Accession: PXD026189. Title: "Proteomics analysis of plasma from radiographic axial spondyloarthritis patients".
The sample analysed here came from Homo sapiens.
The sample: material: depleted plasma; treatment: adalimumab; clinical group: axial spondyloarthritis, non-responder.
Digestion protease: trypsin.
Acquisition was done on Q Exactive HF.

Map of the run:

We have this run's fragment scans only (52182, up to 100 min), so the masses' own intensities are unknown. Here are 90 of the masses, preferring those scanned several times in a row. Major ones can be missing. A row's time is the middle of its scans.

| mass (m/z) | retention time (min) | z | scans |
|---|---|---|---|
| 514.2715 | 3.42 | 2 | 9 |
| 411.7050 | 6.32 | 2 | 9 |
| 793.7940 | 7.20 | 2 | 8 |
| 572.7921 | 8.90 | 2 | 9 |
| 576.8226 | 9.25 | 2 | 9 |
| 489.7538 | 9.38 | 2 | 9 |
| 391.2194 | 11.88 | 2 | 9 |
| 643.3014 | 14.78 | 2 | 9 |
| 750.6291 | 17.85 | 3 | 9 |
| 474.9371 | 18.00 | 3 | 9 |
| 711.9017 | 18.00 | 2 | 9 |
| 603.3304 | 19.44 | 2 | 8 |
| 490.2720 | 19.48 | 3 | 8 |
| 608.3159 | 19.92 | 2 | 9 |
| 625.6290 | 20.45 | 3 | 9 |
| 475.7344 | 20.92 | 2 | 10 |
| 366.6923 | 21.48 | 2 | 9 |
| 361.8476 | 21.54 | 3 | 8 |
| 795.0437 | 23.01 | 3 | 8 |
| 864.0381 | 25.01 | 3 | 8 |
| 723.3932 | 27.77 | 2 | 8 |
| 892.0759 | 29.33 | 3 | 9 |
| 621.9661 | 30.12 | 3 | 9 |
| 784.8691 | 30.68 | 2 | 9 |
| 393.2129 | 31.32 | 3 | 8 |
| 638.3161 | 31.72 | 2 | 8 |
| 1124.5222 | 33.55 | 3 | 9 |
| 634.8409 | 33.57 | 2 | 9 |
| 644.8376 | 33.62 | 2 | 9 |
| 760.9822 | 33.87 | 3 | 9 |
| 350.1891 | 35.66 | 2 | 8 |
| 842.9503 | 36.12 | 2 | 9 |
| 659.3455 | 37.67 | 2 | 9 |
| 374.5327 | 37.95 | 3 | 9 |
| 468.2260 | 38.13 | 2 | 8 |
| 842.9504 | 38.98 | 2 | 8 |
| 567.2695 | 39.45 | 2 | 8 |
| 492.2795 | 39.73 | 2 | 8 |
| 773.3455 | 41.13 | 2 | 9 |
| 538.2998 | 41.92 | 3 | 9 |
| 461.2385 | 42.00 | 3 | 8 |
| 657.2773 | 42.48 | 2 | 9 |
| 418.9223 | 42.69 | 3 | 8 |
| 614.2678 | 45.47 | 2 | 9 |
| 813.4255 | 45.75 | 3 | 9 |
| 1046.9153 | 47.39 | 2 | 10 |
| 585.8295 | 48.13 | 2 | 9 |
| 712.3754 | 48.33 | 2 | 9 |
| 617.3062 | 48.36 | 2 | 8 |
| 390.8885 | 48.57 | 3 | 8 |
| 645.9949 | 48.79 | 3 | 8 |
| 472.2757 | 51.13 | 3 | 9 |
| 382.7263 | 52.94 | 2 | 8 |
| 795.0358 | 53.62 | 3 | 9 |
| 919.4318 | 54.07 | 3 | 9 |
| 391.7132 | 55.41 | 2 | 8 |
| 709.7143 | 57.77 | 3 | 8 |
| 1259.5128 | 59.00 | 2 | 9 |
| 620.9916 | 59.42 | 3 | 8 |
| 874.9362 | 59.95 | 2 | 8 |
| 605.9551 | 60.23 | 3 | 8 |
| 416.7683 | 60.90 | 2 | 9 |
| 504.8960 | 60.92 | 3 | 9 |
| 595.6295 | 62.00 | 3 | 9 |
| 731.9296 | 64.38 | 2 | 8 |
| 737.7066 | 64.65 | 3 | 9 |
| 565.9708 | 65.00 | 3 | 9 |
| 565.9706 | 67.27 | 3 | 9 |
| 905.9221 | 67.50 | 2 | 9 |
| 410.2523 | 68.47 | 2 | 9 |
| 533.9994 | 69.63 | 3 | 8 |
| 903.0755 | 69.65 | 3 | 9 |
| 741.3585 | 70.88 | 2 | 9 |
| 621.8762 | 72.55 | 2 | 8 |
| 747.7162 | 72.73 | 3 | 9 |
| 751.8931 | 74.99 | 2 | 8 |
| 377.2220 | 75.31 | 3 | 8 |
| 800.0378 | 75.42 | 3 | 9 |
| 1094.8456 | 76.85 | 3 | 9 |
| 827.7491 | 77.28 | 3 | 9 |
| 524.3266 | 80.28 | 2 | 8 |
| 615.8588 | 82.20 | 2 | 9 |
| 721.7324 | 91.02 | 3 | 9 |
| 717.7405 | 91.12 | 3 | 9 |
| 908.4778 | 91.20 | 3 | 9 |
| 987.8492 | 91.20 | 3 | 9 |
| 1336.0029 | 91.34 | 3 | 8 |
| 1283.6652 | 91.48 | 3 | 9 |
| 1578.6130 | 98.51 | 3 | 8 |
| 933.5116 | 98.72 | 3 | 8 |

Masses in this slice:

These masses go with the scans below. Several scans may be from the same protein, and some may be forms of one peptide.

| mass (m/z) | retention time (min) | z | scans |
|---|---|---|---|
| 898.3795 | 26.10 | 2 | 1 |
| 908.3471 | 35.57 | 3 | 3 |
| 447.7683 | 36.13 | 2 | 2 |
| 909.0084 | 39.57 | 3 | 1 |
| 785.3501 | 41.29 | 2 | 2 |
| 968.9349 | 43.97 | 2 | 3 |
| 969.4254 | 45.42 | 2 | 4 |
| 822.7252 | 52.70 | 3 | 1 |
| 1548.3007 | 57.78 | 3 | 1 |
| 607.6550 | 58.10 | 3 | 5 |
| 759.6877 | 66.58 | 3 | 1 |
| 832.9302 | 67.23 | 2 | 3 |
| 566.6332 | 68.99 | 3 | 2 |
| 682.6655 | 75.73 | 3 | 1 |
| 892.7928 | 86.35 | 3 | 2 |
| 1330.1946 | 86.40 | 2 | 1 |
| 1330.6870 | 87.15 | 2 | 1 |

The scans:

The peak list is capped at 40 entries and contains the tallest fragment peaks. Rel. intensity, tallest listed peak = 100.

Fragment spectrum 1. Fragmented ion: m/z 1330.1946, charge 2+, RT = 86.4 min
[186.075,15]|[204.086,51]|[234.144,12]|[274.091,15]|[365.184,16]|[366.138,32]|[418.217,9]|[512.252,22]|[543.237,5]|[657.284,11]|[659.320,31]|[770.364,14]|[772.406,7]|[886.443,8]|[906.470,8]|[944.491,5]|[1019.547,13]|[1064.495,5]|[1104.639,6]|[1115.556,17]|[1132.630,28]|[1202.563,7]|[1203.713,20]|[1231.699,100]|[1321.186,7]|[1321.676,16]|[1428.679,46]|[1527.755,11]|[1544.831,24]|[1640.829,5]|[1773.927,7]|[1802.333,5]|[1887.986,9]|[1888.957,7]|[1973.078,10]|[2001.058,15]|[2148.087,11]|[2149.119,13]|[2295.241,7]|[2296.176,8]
Shortlist:
- FNRPFLMIIVPTDTQNIFFMSK - 99%
From: Alpha-1-antichymotrypsin (SERPINA3, P01011)
Fragment matches:
y2	234.144
y3	365.184
b3	418.217
y4	512.252
int(PTDTQ)	543.237
int(PTDTQN)	657.284
y5	659.320
y6	772.406
y7	886.443
b7	906.470
b16^2+	944.491
b8	1019.547
a9	1104.639
y9	1115.556
b9	1132.630
b10	1231.699
p-18^2+	1321.186
p-17^2+	1321.676
y12	1428.679
y13	1527.755
b13	1544.831
y14	1640.829
b15	1773.927
b16	1887.986
b17	2001.058

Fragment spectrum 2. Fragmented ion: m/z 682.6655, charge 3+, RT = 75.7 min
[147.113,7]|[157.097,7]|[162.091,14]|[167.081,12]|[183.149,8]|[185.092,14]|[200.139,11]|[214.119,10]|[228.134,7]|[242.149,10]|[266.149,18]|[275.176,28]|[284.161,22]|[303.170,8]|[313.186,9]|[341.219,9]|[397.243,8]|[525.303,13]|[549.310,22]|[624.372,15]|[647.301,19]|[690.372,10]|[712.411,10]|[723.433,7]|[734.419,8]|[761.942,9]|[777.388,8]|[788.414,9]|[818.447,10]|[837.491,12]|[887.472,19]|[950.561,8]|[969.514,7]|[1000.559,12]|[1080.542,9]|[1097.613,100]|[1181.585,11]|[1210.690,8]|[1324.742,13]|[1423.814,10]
Shortlist:
- (+26)-LYGSEAFATDFQDSAAAKK - 40%
- other - 60%
From: Alpha-1-antichymotrypsin (SERPINA3, P01011), if the peptide is right
Fragment matches:
y1	147.113
a2	275.176
b2	303.170
b6	647.301
y7	690.372
y8	818.447
y10	1080.542
y11	1181.585

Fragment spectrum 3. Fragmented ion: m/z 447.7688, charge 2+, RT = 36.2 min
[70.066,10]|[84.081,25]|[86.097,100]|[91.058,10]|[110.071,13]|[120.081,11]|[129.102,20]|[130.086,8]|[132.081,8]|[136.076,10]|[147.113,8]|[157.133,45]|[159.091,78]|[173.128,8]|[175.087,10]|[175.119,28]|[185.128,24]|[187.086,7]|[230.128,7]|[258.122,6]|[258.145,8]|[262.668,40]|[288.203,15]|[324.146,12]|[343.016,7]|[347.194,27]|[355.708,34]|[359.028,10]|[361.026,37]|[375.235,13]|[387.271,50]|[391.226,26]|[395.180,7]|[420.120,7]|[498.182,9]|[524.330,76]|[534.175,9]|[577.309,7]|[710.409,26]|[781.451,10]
Shortlist:
- IAWHVIR - 99%
From: Carboxypeptidase B2 (CPB2, Q96IY4)
Fragment matches:
L/I immonium	86.097
H immonium	110.071
a2	157.133
W immonium	159.091
y1	175.119
b2	185.128
int(AW-28)	230.128
int(AW)	258.122
y4^2+	262.668
y2	288.203
int(WH)	324.146
y5-17^2+	347.194
y5^2+	355.708
y3	387.271
y6^2+	391.226
int(AWH)	395.180
y4	524.330
y5	710.409
y6	781.451

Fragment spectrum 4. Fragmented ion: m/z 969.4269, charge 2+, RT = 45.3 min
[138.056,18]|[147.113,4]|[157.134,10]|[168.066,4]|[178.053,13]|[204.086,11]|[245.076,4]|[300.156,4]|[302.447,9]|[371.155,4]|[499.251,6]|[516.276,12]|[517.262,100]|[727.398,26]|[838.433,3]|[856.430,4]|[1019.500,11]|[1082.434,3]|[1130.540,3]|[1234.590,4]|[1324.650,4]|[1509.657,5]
Shortlist:
- AIDEDC(cam)SQYEPIPGSQ(deam)K - 95%
From: Complement component C8 alpha chain (C8A, P07357)
Fragment matches:
y1	147.113
a2	157.134
int(DE)	245.076
b3	300.156
int(PGSQ(deam))	371.155
y5-18	499.251
y5	517.262
y7	727.398
y8-18	838.433
y8	856.430
y9	1019.500
y10-17	1130.540
y11	1234.590
y13	1509.657

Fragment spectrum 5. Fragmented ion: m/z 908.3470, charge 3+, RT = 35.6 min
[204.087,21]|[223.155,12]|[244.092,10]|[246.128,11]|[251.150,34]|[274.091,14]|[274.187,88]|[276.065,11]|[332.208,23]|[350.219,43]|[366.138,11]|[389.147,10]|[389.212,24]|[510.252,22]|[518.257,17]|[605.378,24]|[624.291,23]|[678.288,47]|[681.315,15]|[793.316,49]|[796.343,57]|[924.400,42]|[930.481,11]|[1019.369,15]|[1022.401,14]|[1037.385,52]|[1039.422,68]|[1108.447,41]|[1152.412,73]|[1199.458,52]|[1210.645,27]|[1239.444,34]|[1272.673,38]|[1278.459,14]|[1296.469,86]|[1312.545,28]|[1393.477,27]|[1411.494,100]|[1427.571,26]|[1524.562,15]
Shortlist:
- HLVC(cam)NGDQDC(cam)LDGSDEDDC(cam)EDVR - 99%
From: Complement component C8 alpha chain (C8A, P07357)
Fragment matches:
a2	223.155
int(DQ)	244.092
b2	251.150
y2	274.187
int(DC(cam))	276.065
b3-18	332.208
b3	350.219
int(DC(cam)L)	389.147
y3	389.212
b4	510.252
y4	518.257
b5	624.291
y5	678.288
b6	681.315
y6	793.316
b7	796.343
b8	924.400
y8-18	1019.369
b9-17	1022.401
y8	1037.385
b9	1039.422
y9	1152.412
b10	1199.458
y10	1239.444
y11-18	1278.459
y11	1296.469
b11	1312.545
y12-18	1393.477
y12	1411.494
b12	1427.571

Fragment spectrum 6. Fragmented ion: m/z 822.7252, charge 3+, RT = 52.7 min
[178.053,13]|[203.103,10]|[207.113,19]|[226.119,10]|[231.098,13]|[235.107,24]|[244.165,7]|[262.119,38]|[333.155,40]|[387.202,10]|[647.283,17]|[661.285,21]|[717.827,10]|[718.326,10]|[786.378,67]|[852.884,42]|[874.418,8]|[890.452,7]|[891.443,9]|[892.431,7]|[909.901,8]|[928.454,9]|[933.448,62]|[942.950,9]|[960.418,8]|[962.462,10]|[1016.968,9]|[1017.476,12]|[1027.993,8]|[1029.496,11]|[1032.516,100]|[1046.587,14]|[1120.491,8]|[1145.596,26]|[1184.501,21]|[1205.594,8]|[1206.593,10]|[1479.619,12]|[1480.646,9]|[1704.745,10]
Shortlist:
- AYISM(ox)HSYSQHIVFPYSYTR - 90%
From: Carboxypeptidase B2 (CPB2, Q96IY4)
Fragment matches:
a2	207.113
b2	235.107
b11^2+	661.285
b12^2+	717.827
b12^2+ M+1	718.326
y6	786.378
y14^2+	874.418
y7	933.448
y15^2+	942.950
y8	1032.516
y9	1145.596
b10	1184.501
Looks chimeric with: FNAVLTNPQGDYDTSTGKFTC(cam)K, 3+, precursor 822.05. Ions: b2 262.119, b3 333.155, y8 928.454, y9 1029.496, y15 1704.745

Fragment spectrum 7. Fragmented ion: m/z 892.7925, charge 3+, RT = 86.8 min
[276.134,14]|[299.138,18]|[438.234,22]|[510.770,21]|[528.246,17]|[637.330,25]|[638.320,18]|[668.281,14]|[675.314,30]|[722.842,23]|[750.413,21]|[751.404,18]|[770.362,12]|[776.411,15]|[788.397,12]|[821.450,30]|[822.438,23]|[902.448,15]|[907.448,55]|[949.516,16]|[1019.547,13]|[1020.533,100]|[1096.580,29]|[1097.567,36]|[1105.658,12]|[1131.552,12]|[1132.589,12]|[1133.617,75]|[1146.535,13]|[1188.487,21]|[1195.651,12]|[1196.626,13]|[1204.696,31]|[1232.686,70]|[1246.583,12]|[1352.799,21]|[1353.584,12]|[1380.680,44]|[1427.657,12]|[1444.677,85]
Shortlist:
- FN(deam)RPFLMIIVPTDTQNIFFM(ox)SK - 90%
From: Alpha-1-antichymotrypsin (SERPINA3, P01011)
Fragment matches:
b8^2+	510.770
y4	528.246
y5	675.314
y12^2+	722.842
b6	776.411
y6	788.397
y7	902.448
b7	907.448
b8	1020.533
y9	1131.552
b9	1133.617
a10	1204.696
b10	1232.686
y10	1246.583
y12-64	1380.680
y12-17	1427.657
y12	1444.677

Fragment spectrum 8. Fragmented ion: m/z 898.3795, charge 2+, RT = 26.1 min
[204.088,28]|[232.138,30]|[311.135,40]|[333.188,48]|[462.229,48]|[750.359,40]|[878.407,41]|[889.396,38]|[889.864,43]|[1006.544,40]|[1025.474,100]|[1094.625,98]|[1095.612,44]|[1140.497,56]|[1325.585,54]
Shortlist:
- (pyro)-QAQC(cam)GQDFQC(cam)KETGR - 99%
From: Complement component C8 alpha chain (C8A, P07357)
Fragment matches:
y2	232.138
b3	311.135
y3	333.188
y4	462.229
y6	750.359
y7	878.407
p-17^2+	889.864
y8	1025.474
y9	1140.497
y11	1325.585

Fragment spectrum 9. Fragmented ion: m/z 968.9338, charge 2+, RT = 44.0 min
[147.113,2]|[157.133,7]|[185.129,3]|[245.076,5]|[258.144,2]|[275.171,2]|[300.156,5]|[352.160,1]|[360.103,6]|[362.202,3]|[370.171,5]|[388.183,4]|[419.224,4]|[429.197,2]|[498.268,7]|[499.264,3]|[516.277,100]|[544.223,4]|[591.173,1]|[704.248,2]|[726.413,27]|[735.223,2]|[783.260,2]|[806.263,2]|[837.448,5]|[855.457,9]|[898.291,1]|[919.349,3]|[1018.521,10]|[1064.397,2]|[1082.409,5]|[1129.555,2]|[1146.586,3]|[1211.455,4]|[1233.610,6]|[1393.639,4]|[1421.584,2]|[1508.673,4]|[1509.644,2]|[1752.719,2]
Compared with scan 4, the neutral mass is about 0.99 Da lighter. Recurring here: scan 4's b3 and y1. Moved by the same mass: scan 4's y5 to 516.277, y7 to 726.413, y8 to 855.457, y9 to 1018.521, y11 to 1233.610.
Shortlist:
- AIDEDC(cam)SQYEPIPGSQK - 99%
From: Complement component C8 alpha chain (C8A, P07357)
Fragment matches:
y1	147.113
a2	157.133
b2	185.129
int(DE)	245.076
y2-17	258.144
y2	275.171
b3	300.156
int(DED)	360.103
y3	362.202
int(PGSQ)	370.171
y4	419.224
b4	429.197
y5-18	498.268
y5	516.277
b5	544.223
b6	704.248
y7	726.413
y8-18	837.448
y8	855.457
b8	919.349
y9	1018.521
b9-18	1064.397
b9	1082.409
y10-17	1129.555
y10	1146.586
b10	1211.455
y11	1233.610
y12	1393.639
b12	1421.584
y13	1508.673
y15	1752.719

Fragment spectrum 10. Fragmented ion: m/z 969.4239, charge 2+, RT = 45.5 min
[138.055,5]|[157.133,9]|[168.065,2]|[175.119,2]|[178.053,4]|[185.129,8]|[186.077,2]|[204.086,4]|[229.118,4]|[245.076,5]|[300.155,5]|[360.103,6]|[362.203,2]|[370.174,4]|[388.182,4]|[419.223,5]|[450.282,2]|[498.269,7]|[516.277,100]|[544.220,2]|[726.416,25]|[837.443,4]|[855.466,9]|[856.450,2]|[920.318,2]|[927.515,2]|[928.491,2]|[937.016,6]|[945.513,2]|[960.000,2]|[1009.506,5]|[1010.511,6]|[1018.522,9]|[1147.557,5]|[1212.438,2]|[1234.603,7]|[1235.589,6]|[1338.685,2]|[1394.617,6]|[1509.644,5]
The same precursor as scan 4 and at about the same time. A modification may sit on another residue here, which would move the fragments between the two sites. The peaks in common include that scan's b3, y11 and y13.
Shortlist:
- AIDEDC(cam)SQ(deam)YEPIPGSQK - 99%
From: Complement component C8 alpha chain (C8A, P07357)
Fragment matches:
a2	157.133
b2	185.129
int(ID)	229.118
int(DE)	245.076
b3	300.155
int(DED)	360.103
y3	362.203
int(PGSQ)	370.174
y4	419.223
y5-18	498.269
y5	516.277
b5	544.220
y7	726.416
y8-18	837.443
y8	855.466
b8	920.318
y9	1018.522
y10	1147.557
b10	1212.438
y11	1234.603
y12	1394.617
y13	1509.644

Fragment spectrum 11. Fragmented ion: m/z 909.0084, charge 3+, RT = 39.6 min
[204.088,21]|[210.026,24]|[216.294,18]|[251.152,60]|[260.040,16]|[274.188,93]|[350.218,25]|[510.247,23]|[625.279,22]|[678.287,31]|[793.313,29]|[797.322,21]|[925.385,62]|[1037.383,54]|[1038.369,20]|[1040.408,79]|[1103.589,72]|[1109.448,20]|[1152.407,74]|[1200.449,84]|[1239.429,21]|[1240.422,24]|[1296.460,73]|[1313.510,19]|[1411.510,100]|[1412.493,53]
Shortlist:
- HLVC(cam)N(deam)GDQDC(cam)LDGSDEDDC(cam)EDVR with an M+1 precursor - 90%
From: Complement component C8 alpha chain (C8A, P07357)
Fragment matches:
b2	251.152
y2	274.188
b3	350.218
b4	510.247
b5	625.279
y5	678.287
y6	793.313
b7	797.322
b8	925.385
y8	1037.383
b9	1040.408
y9	1152.407
b10	1200.449
y10	1239.429
y10 M+1	1240.422
y11	1296.460
b11	1313.510
y12	1411.510

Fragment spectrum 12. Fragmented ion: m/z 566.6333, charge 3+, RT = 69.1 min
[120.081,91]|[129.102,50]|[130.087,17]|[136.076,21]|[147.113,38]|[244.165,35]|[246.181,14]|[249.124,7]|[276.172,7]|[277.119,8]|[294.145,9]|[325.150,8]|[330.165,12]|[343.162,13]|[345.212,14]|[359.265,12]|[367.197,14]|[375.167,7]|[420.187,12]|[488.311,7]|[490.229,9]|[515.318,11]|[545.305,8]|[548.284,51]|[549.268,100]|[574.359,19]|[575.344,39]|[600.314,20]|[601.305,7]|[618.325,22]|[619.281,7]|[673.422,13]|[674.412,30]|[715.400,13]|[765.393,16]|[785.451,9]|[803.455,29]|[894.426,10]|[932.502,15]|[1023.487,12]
Shortlist:
- ISYVLVEFEVVYHT - 55%
- other - 45%
From: Dynein axonemal heavy chain 8 (DNAH8, Q96JB1), if the peptide is right
Fragment matches:
F immonium	120.081
Y immonium	136.076
y3	420.187
y5-18	600.314
y5	618.325
y7	894.426
y8	1023.487

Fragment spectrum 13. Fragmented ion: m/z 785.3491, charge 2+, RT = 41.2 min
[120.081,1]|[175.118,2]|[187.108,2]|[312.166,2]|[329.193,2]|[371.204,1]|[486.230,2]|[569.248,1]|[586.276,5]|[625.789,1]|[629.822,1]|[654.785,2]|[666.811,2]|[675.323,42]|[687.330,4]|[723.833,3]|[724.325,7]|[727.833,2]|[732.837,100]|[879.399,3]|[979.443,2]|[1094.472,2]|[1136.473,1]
Shortlist:
- GKEDVHC(cam)YSMQSK with an M+1 precursor - 40%
- other - 60%
From: Insulin-like growth factor-binding protein 3 (IGFBP3, P17936), if the peptide is right
Fragment matches: none made

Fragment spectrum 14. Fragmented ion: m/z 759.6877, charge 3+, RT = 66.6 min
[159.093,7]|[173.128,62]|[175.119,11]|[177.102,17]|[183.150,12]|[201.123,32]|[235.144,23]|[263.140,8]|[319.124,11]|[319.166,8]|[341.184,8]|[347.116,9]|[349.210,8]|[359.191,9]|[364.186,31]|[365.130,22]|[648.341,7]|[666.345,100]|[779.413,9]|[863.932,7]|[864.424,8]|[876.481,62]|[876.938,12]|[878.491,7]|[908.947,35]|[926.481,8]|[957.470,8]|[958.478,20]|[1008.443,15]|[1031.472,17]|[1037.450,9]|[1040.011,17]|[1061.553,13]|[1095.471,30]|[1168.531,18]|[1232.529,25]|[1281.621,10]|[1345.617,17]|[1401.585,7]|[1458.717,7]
Shortlist:
- GFC(cam)WC(cam)VDKYGQPLPGYTTK - 90%
From: Insulin-like growth factor-binding protein 3 (IGFBP3, P17936)
Fragment matches:
W immonium	159.093
a2	177.102
b3-18	347.116
y3	349.210
b3	365.130
y6-18	648.341
y6	666.345
y15^2+	863.932
y8	876.481
y10	1061.553
b11	1401.585
Looks chimeric with: SLYVSATVILHSGSDM(ox)VQAER, 3+, precursor 760.39. Ions: y1 175.119, b2 201.123, b3 364.186, y9 1008.443, y12 1345.617, y13 1458.717

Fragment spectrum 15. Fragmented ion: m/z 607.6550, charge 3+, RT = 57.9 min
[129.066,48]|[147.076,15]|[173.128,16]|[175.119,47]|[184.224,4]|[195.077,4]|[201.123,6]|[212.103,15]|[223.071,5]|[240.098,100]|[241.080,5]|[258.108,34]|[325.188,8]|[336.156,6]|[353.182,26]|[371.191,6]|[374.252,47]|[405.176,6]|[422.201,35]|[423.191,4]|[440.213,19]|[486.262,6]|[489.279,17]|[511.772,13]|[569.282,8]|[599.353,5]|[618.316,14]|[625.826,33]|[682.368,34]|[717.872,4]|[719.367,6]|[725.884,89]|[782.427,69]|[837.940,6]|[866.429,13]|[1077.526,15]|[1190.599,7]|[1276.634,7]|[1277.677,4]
Shortlist:
- EQLSLLDRFTEDAKR - 99%
From: Alpha-1-antichymotrypsin (SERPINA3, P01011)
Fragment matches:
int(LS-28)	173.128
y1	175.119
int(LS)	201.123
b2-18	240.098
b2-17	241.080
b2	258.108
b3-18	353.182
b3	371.191
y3	374.252
b4-18	440.213
y4	489.279
y8^2+	511.772
y9^2+	569.282
y5	618.316
y10^2+	625.826
y11^2+	682.368
y6	719.367
y12^2+	725.884
y13^2+	782.427
y14-17^2+	837.940
y7	866.429

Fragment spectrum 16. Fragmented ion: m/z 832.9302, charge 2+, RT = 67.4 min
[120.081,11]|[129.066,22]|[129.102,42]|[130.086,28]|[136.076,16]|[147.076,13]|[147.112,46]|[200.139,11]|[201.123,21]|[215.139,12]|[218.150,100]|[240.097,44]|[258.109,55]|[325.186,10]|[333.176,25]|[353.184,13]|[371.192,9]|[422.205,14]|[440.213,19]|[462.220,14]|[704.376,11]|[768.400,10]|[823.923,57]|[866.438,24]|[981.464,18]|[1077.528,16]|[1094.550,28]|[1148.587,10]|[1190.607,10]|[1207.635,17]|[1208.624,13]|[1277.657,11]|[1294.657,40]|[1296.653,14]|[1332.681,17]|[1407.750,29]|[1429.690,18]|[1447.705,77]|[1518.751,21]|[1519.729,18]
Against scan 15, the neutral mass is about 156.10 Da lighter. Recurring here: that scan's b2 and b3. Shifted by that mass, divided by the ion's charge: scan 15's y3 to 218.150 (y2 here), y4 to 333.176 (y3 here), y5 to 462.220 (y4 here), y13^2+ to 704.376 (y12^2+ here).
Shortlist:
- EQLSLLDRFTEDAK - 99%
From: Alpha-1-antichymotrypsin (SERPINA3, P01011)
Fragment matches:
F immonium	120.081
y1-18	129.102
y1-17	130.086
y1	147.112
y2-18	200.139
y2-17	201.123
y2	218.150
b2-18	240.097
b2	258.109
y3	333.176
b3-18	353.184
b3	371.192
b4-18	440.213
y4	462.220
y12^2+	704.376
y13^2+	768.400
p-18^2+	823.923
y7	866.438
y8	981.464
y9-17	1077.528
y9	1094.550
y10-17	1190.607
y10	1207.635
y11	1294.657
b11	1332.681
y12	1407.750
b12-18	1429.690
b12	1447.705
b13	1518.751

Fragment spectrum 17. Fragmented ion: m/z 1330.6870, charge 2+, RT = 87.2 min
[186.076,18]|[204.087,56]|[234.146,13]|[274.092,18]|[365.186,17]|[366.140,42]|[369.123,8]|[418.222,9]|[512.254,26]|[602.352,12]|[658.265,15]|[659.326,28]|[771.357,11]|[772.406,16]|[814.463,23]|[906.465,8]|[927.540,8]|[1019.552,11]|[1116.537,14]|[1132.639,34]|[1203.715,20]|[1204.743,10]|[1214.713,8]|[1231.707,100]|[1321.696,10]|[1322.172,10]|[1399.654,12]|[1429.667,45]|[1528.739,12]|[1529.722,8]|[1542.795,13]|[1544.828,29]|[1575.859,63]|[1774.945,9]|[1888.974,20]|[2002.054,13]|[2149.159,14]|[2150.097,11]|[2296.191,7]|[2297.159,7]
Compared with scan 1, the neutral mass is about 0.98 Da heavier. The peaks in common include that scan's b9, b10, b13, y2, y3, y4, y5 and y6. Shifted by that mass: that scan's b15 to 1774.945, b16 to 1888.974, b17 to 2002.054, y9 to 1116.537, y12 to 1429.667.
Shortlist:
- FNRPFLMIIVPTDTQ(deam)NIFFMSK - 70%
- FNRPFLMIIVPTDTQN(deam)IFFMSK - 25%
From: Alpha-1-antichymotrypsin (SERPINA3, P01011)
Fragment matches under the best match:
y2	234.146
y3	365.186
b3	418.222
y4	512.254
int(PTDTQ(deam)N)	658.265
y5	659.326
y6	772.406
b7	906.465
b8	1019.552
y9	1116.537
b9	1132.639
a10	1203.715
b10	1231.707
p-18^2+	1321.696
p-17^2+	1322.172
y12	1429.667
y13	1528.739
b13	1544.828
b15	1774.945
b16	1888.974
b17	2002.054
b19	2296.191

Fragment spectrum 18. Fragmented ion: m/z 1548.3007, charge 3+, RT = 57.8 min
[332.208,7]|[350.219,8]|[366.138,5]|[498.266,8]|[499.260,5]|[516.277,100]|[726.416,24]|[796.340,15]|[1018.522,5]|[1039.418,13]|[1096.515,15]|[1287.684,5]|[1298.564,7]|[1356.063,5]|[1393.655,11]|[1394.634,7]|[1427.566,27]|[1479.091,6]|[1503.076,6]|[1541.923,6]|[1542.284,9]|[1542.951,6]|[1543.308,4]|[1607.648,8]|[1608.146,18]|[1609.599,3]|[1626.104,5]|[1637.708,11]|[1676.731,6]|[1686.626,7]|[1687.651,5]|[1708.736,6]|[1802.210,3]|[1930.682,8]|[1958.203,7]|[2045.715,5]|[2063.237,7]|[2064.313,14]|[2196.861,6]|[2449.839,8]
Shortlist:
- HLVC(cam)NGDQDC(cam)LDGSDEDDC(cam)EDVRAIDEDC(cam)SQYEPIPGSQK with an M+2 precursor - 90%
From: Complement component C8 alpha chain (C8A, P07357)
Fragment matches:
b3-18	332.208
b3	350.219
y5-18	498.266
y5-17	499.260
y5	516.277
y7	726.416
b7	796.340
y9	1018.522
b9	1039.418
y19^2+	1096.515
y22^2+	1298.564
y23^2+	1356.063
y12	1393.655
b12	1427.566
p-17^3+	1541.923
y28^2+	1607.648
y28^2+ M+1	1608.146
y14	1637.708
b15	1686.626
b17	1930.682
b33^2+	1958.203
b18	2045.715
b21	2449.839

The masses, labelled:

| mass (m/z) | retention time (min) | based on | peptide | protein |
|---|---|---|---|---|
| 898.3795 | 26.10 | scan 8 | (pyro)-QAQC(cam)GQDFQC(cam)KETGR | C8A |
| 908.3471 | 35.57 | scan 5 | HLVC(cam)NGDQDC(cam)LDGSDEDDC(cam)EDVR | C8A |
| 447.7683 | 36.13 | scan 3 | IAWHVIR | CPB2 |
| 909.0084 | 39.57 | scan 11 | HLVC(cam)N(deam)GDQDC(cam)LDGSDEDDC(cam)EDVR with an M+1 precursor | C8A |
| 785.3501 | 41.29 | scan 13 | GKEDVHC(cam)YSMQSK with an M+1 precursor (only a guess) | IGFBP3, if the peptide is right |
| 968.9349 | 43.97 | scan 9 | AIDEDC(cam)SQYEPIPGSQK | C8A |
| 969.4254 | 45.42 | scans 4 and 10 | AIDEDC(cam)SQ(deam)YEPIPGSQK | C8A |
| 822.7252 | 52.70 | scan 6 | AYISM(ox)HSYSQHIVFPYSYTR | CPB2 |
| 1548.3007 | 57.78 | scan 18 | HLVC(cam)NGDQDC(cam)LDGSDEDDC(cam)EDVRAIDEDC(cam)SQYEPIPGSQK with an M+2 precursor | C8A |
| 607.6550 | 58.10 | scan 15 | EQLSLLDRFTEDAKR | SERPINA3 |
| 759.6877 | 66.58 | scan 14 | GFC(cam)WC(cam)VDKYGQPLPGYTTK | IGFBP3 |
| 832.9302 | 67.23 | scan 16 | EQLSLLDRFTEDAK | SERPINA3 |
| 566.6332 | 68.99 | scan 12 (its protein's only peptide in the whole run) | ISYVLVEFEVVYHT (uncertain) | DNAH8, if the peptide is right (rests on one peptide) |
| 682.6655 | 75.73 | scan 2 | (+26)-LYGSEAFATDFQDSAAAKK (only a guess) | SERPINA3, if the peptide is right |
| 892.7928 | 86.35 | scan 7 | FN(deam)RPFLMIIVPTDTQNIFFM(ox)SK | SERPINA3 |
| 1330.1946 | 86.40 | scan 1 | FNRPFLMIIVPTDTQNIFFMSK | SERPINA3 |
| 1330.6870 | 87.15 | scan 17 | FNRPFLMIIVPTDTQ(deam)NIFFMSK (site uncertain) | SERPINA3 |

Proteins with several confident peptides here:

- Scans 1, 7, 15, 16 and 17: 3 peptides of Alpha-1-antichymotrypsin (SERPINA3, P01011). These scans cover residues 145-159 and 395-416 of its 423 residues. Scan 2 may belong here too.
- Scans 3 and 6: 2 peptides of Carboxypeptidase B2 (CPB2, Q96IY4). These scans cover residues 305-324 and 415-421 of its 423 residues.
- Scans 4, 5, 8, 9, 10, 11 and 18: 4 peptides of Complement component C8 alpha chain (C8A, P07357). These scans cover residues 93-107 and 112-151 of its 584 residues.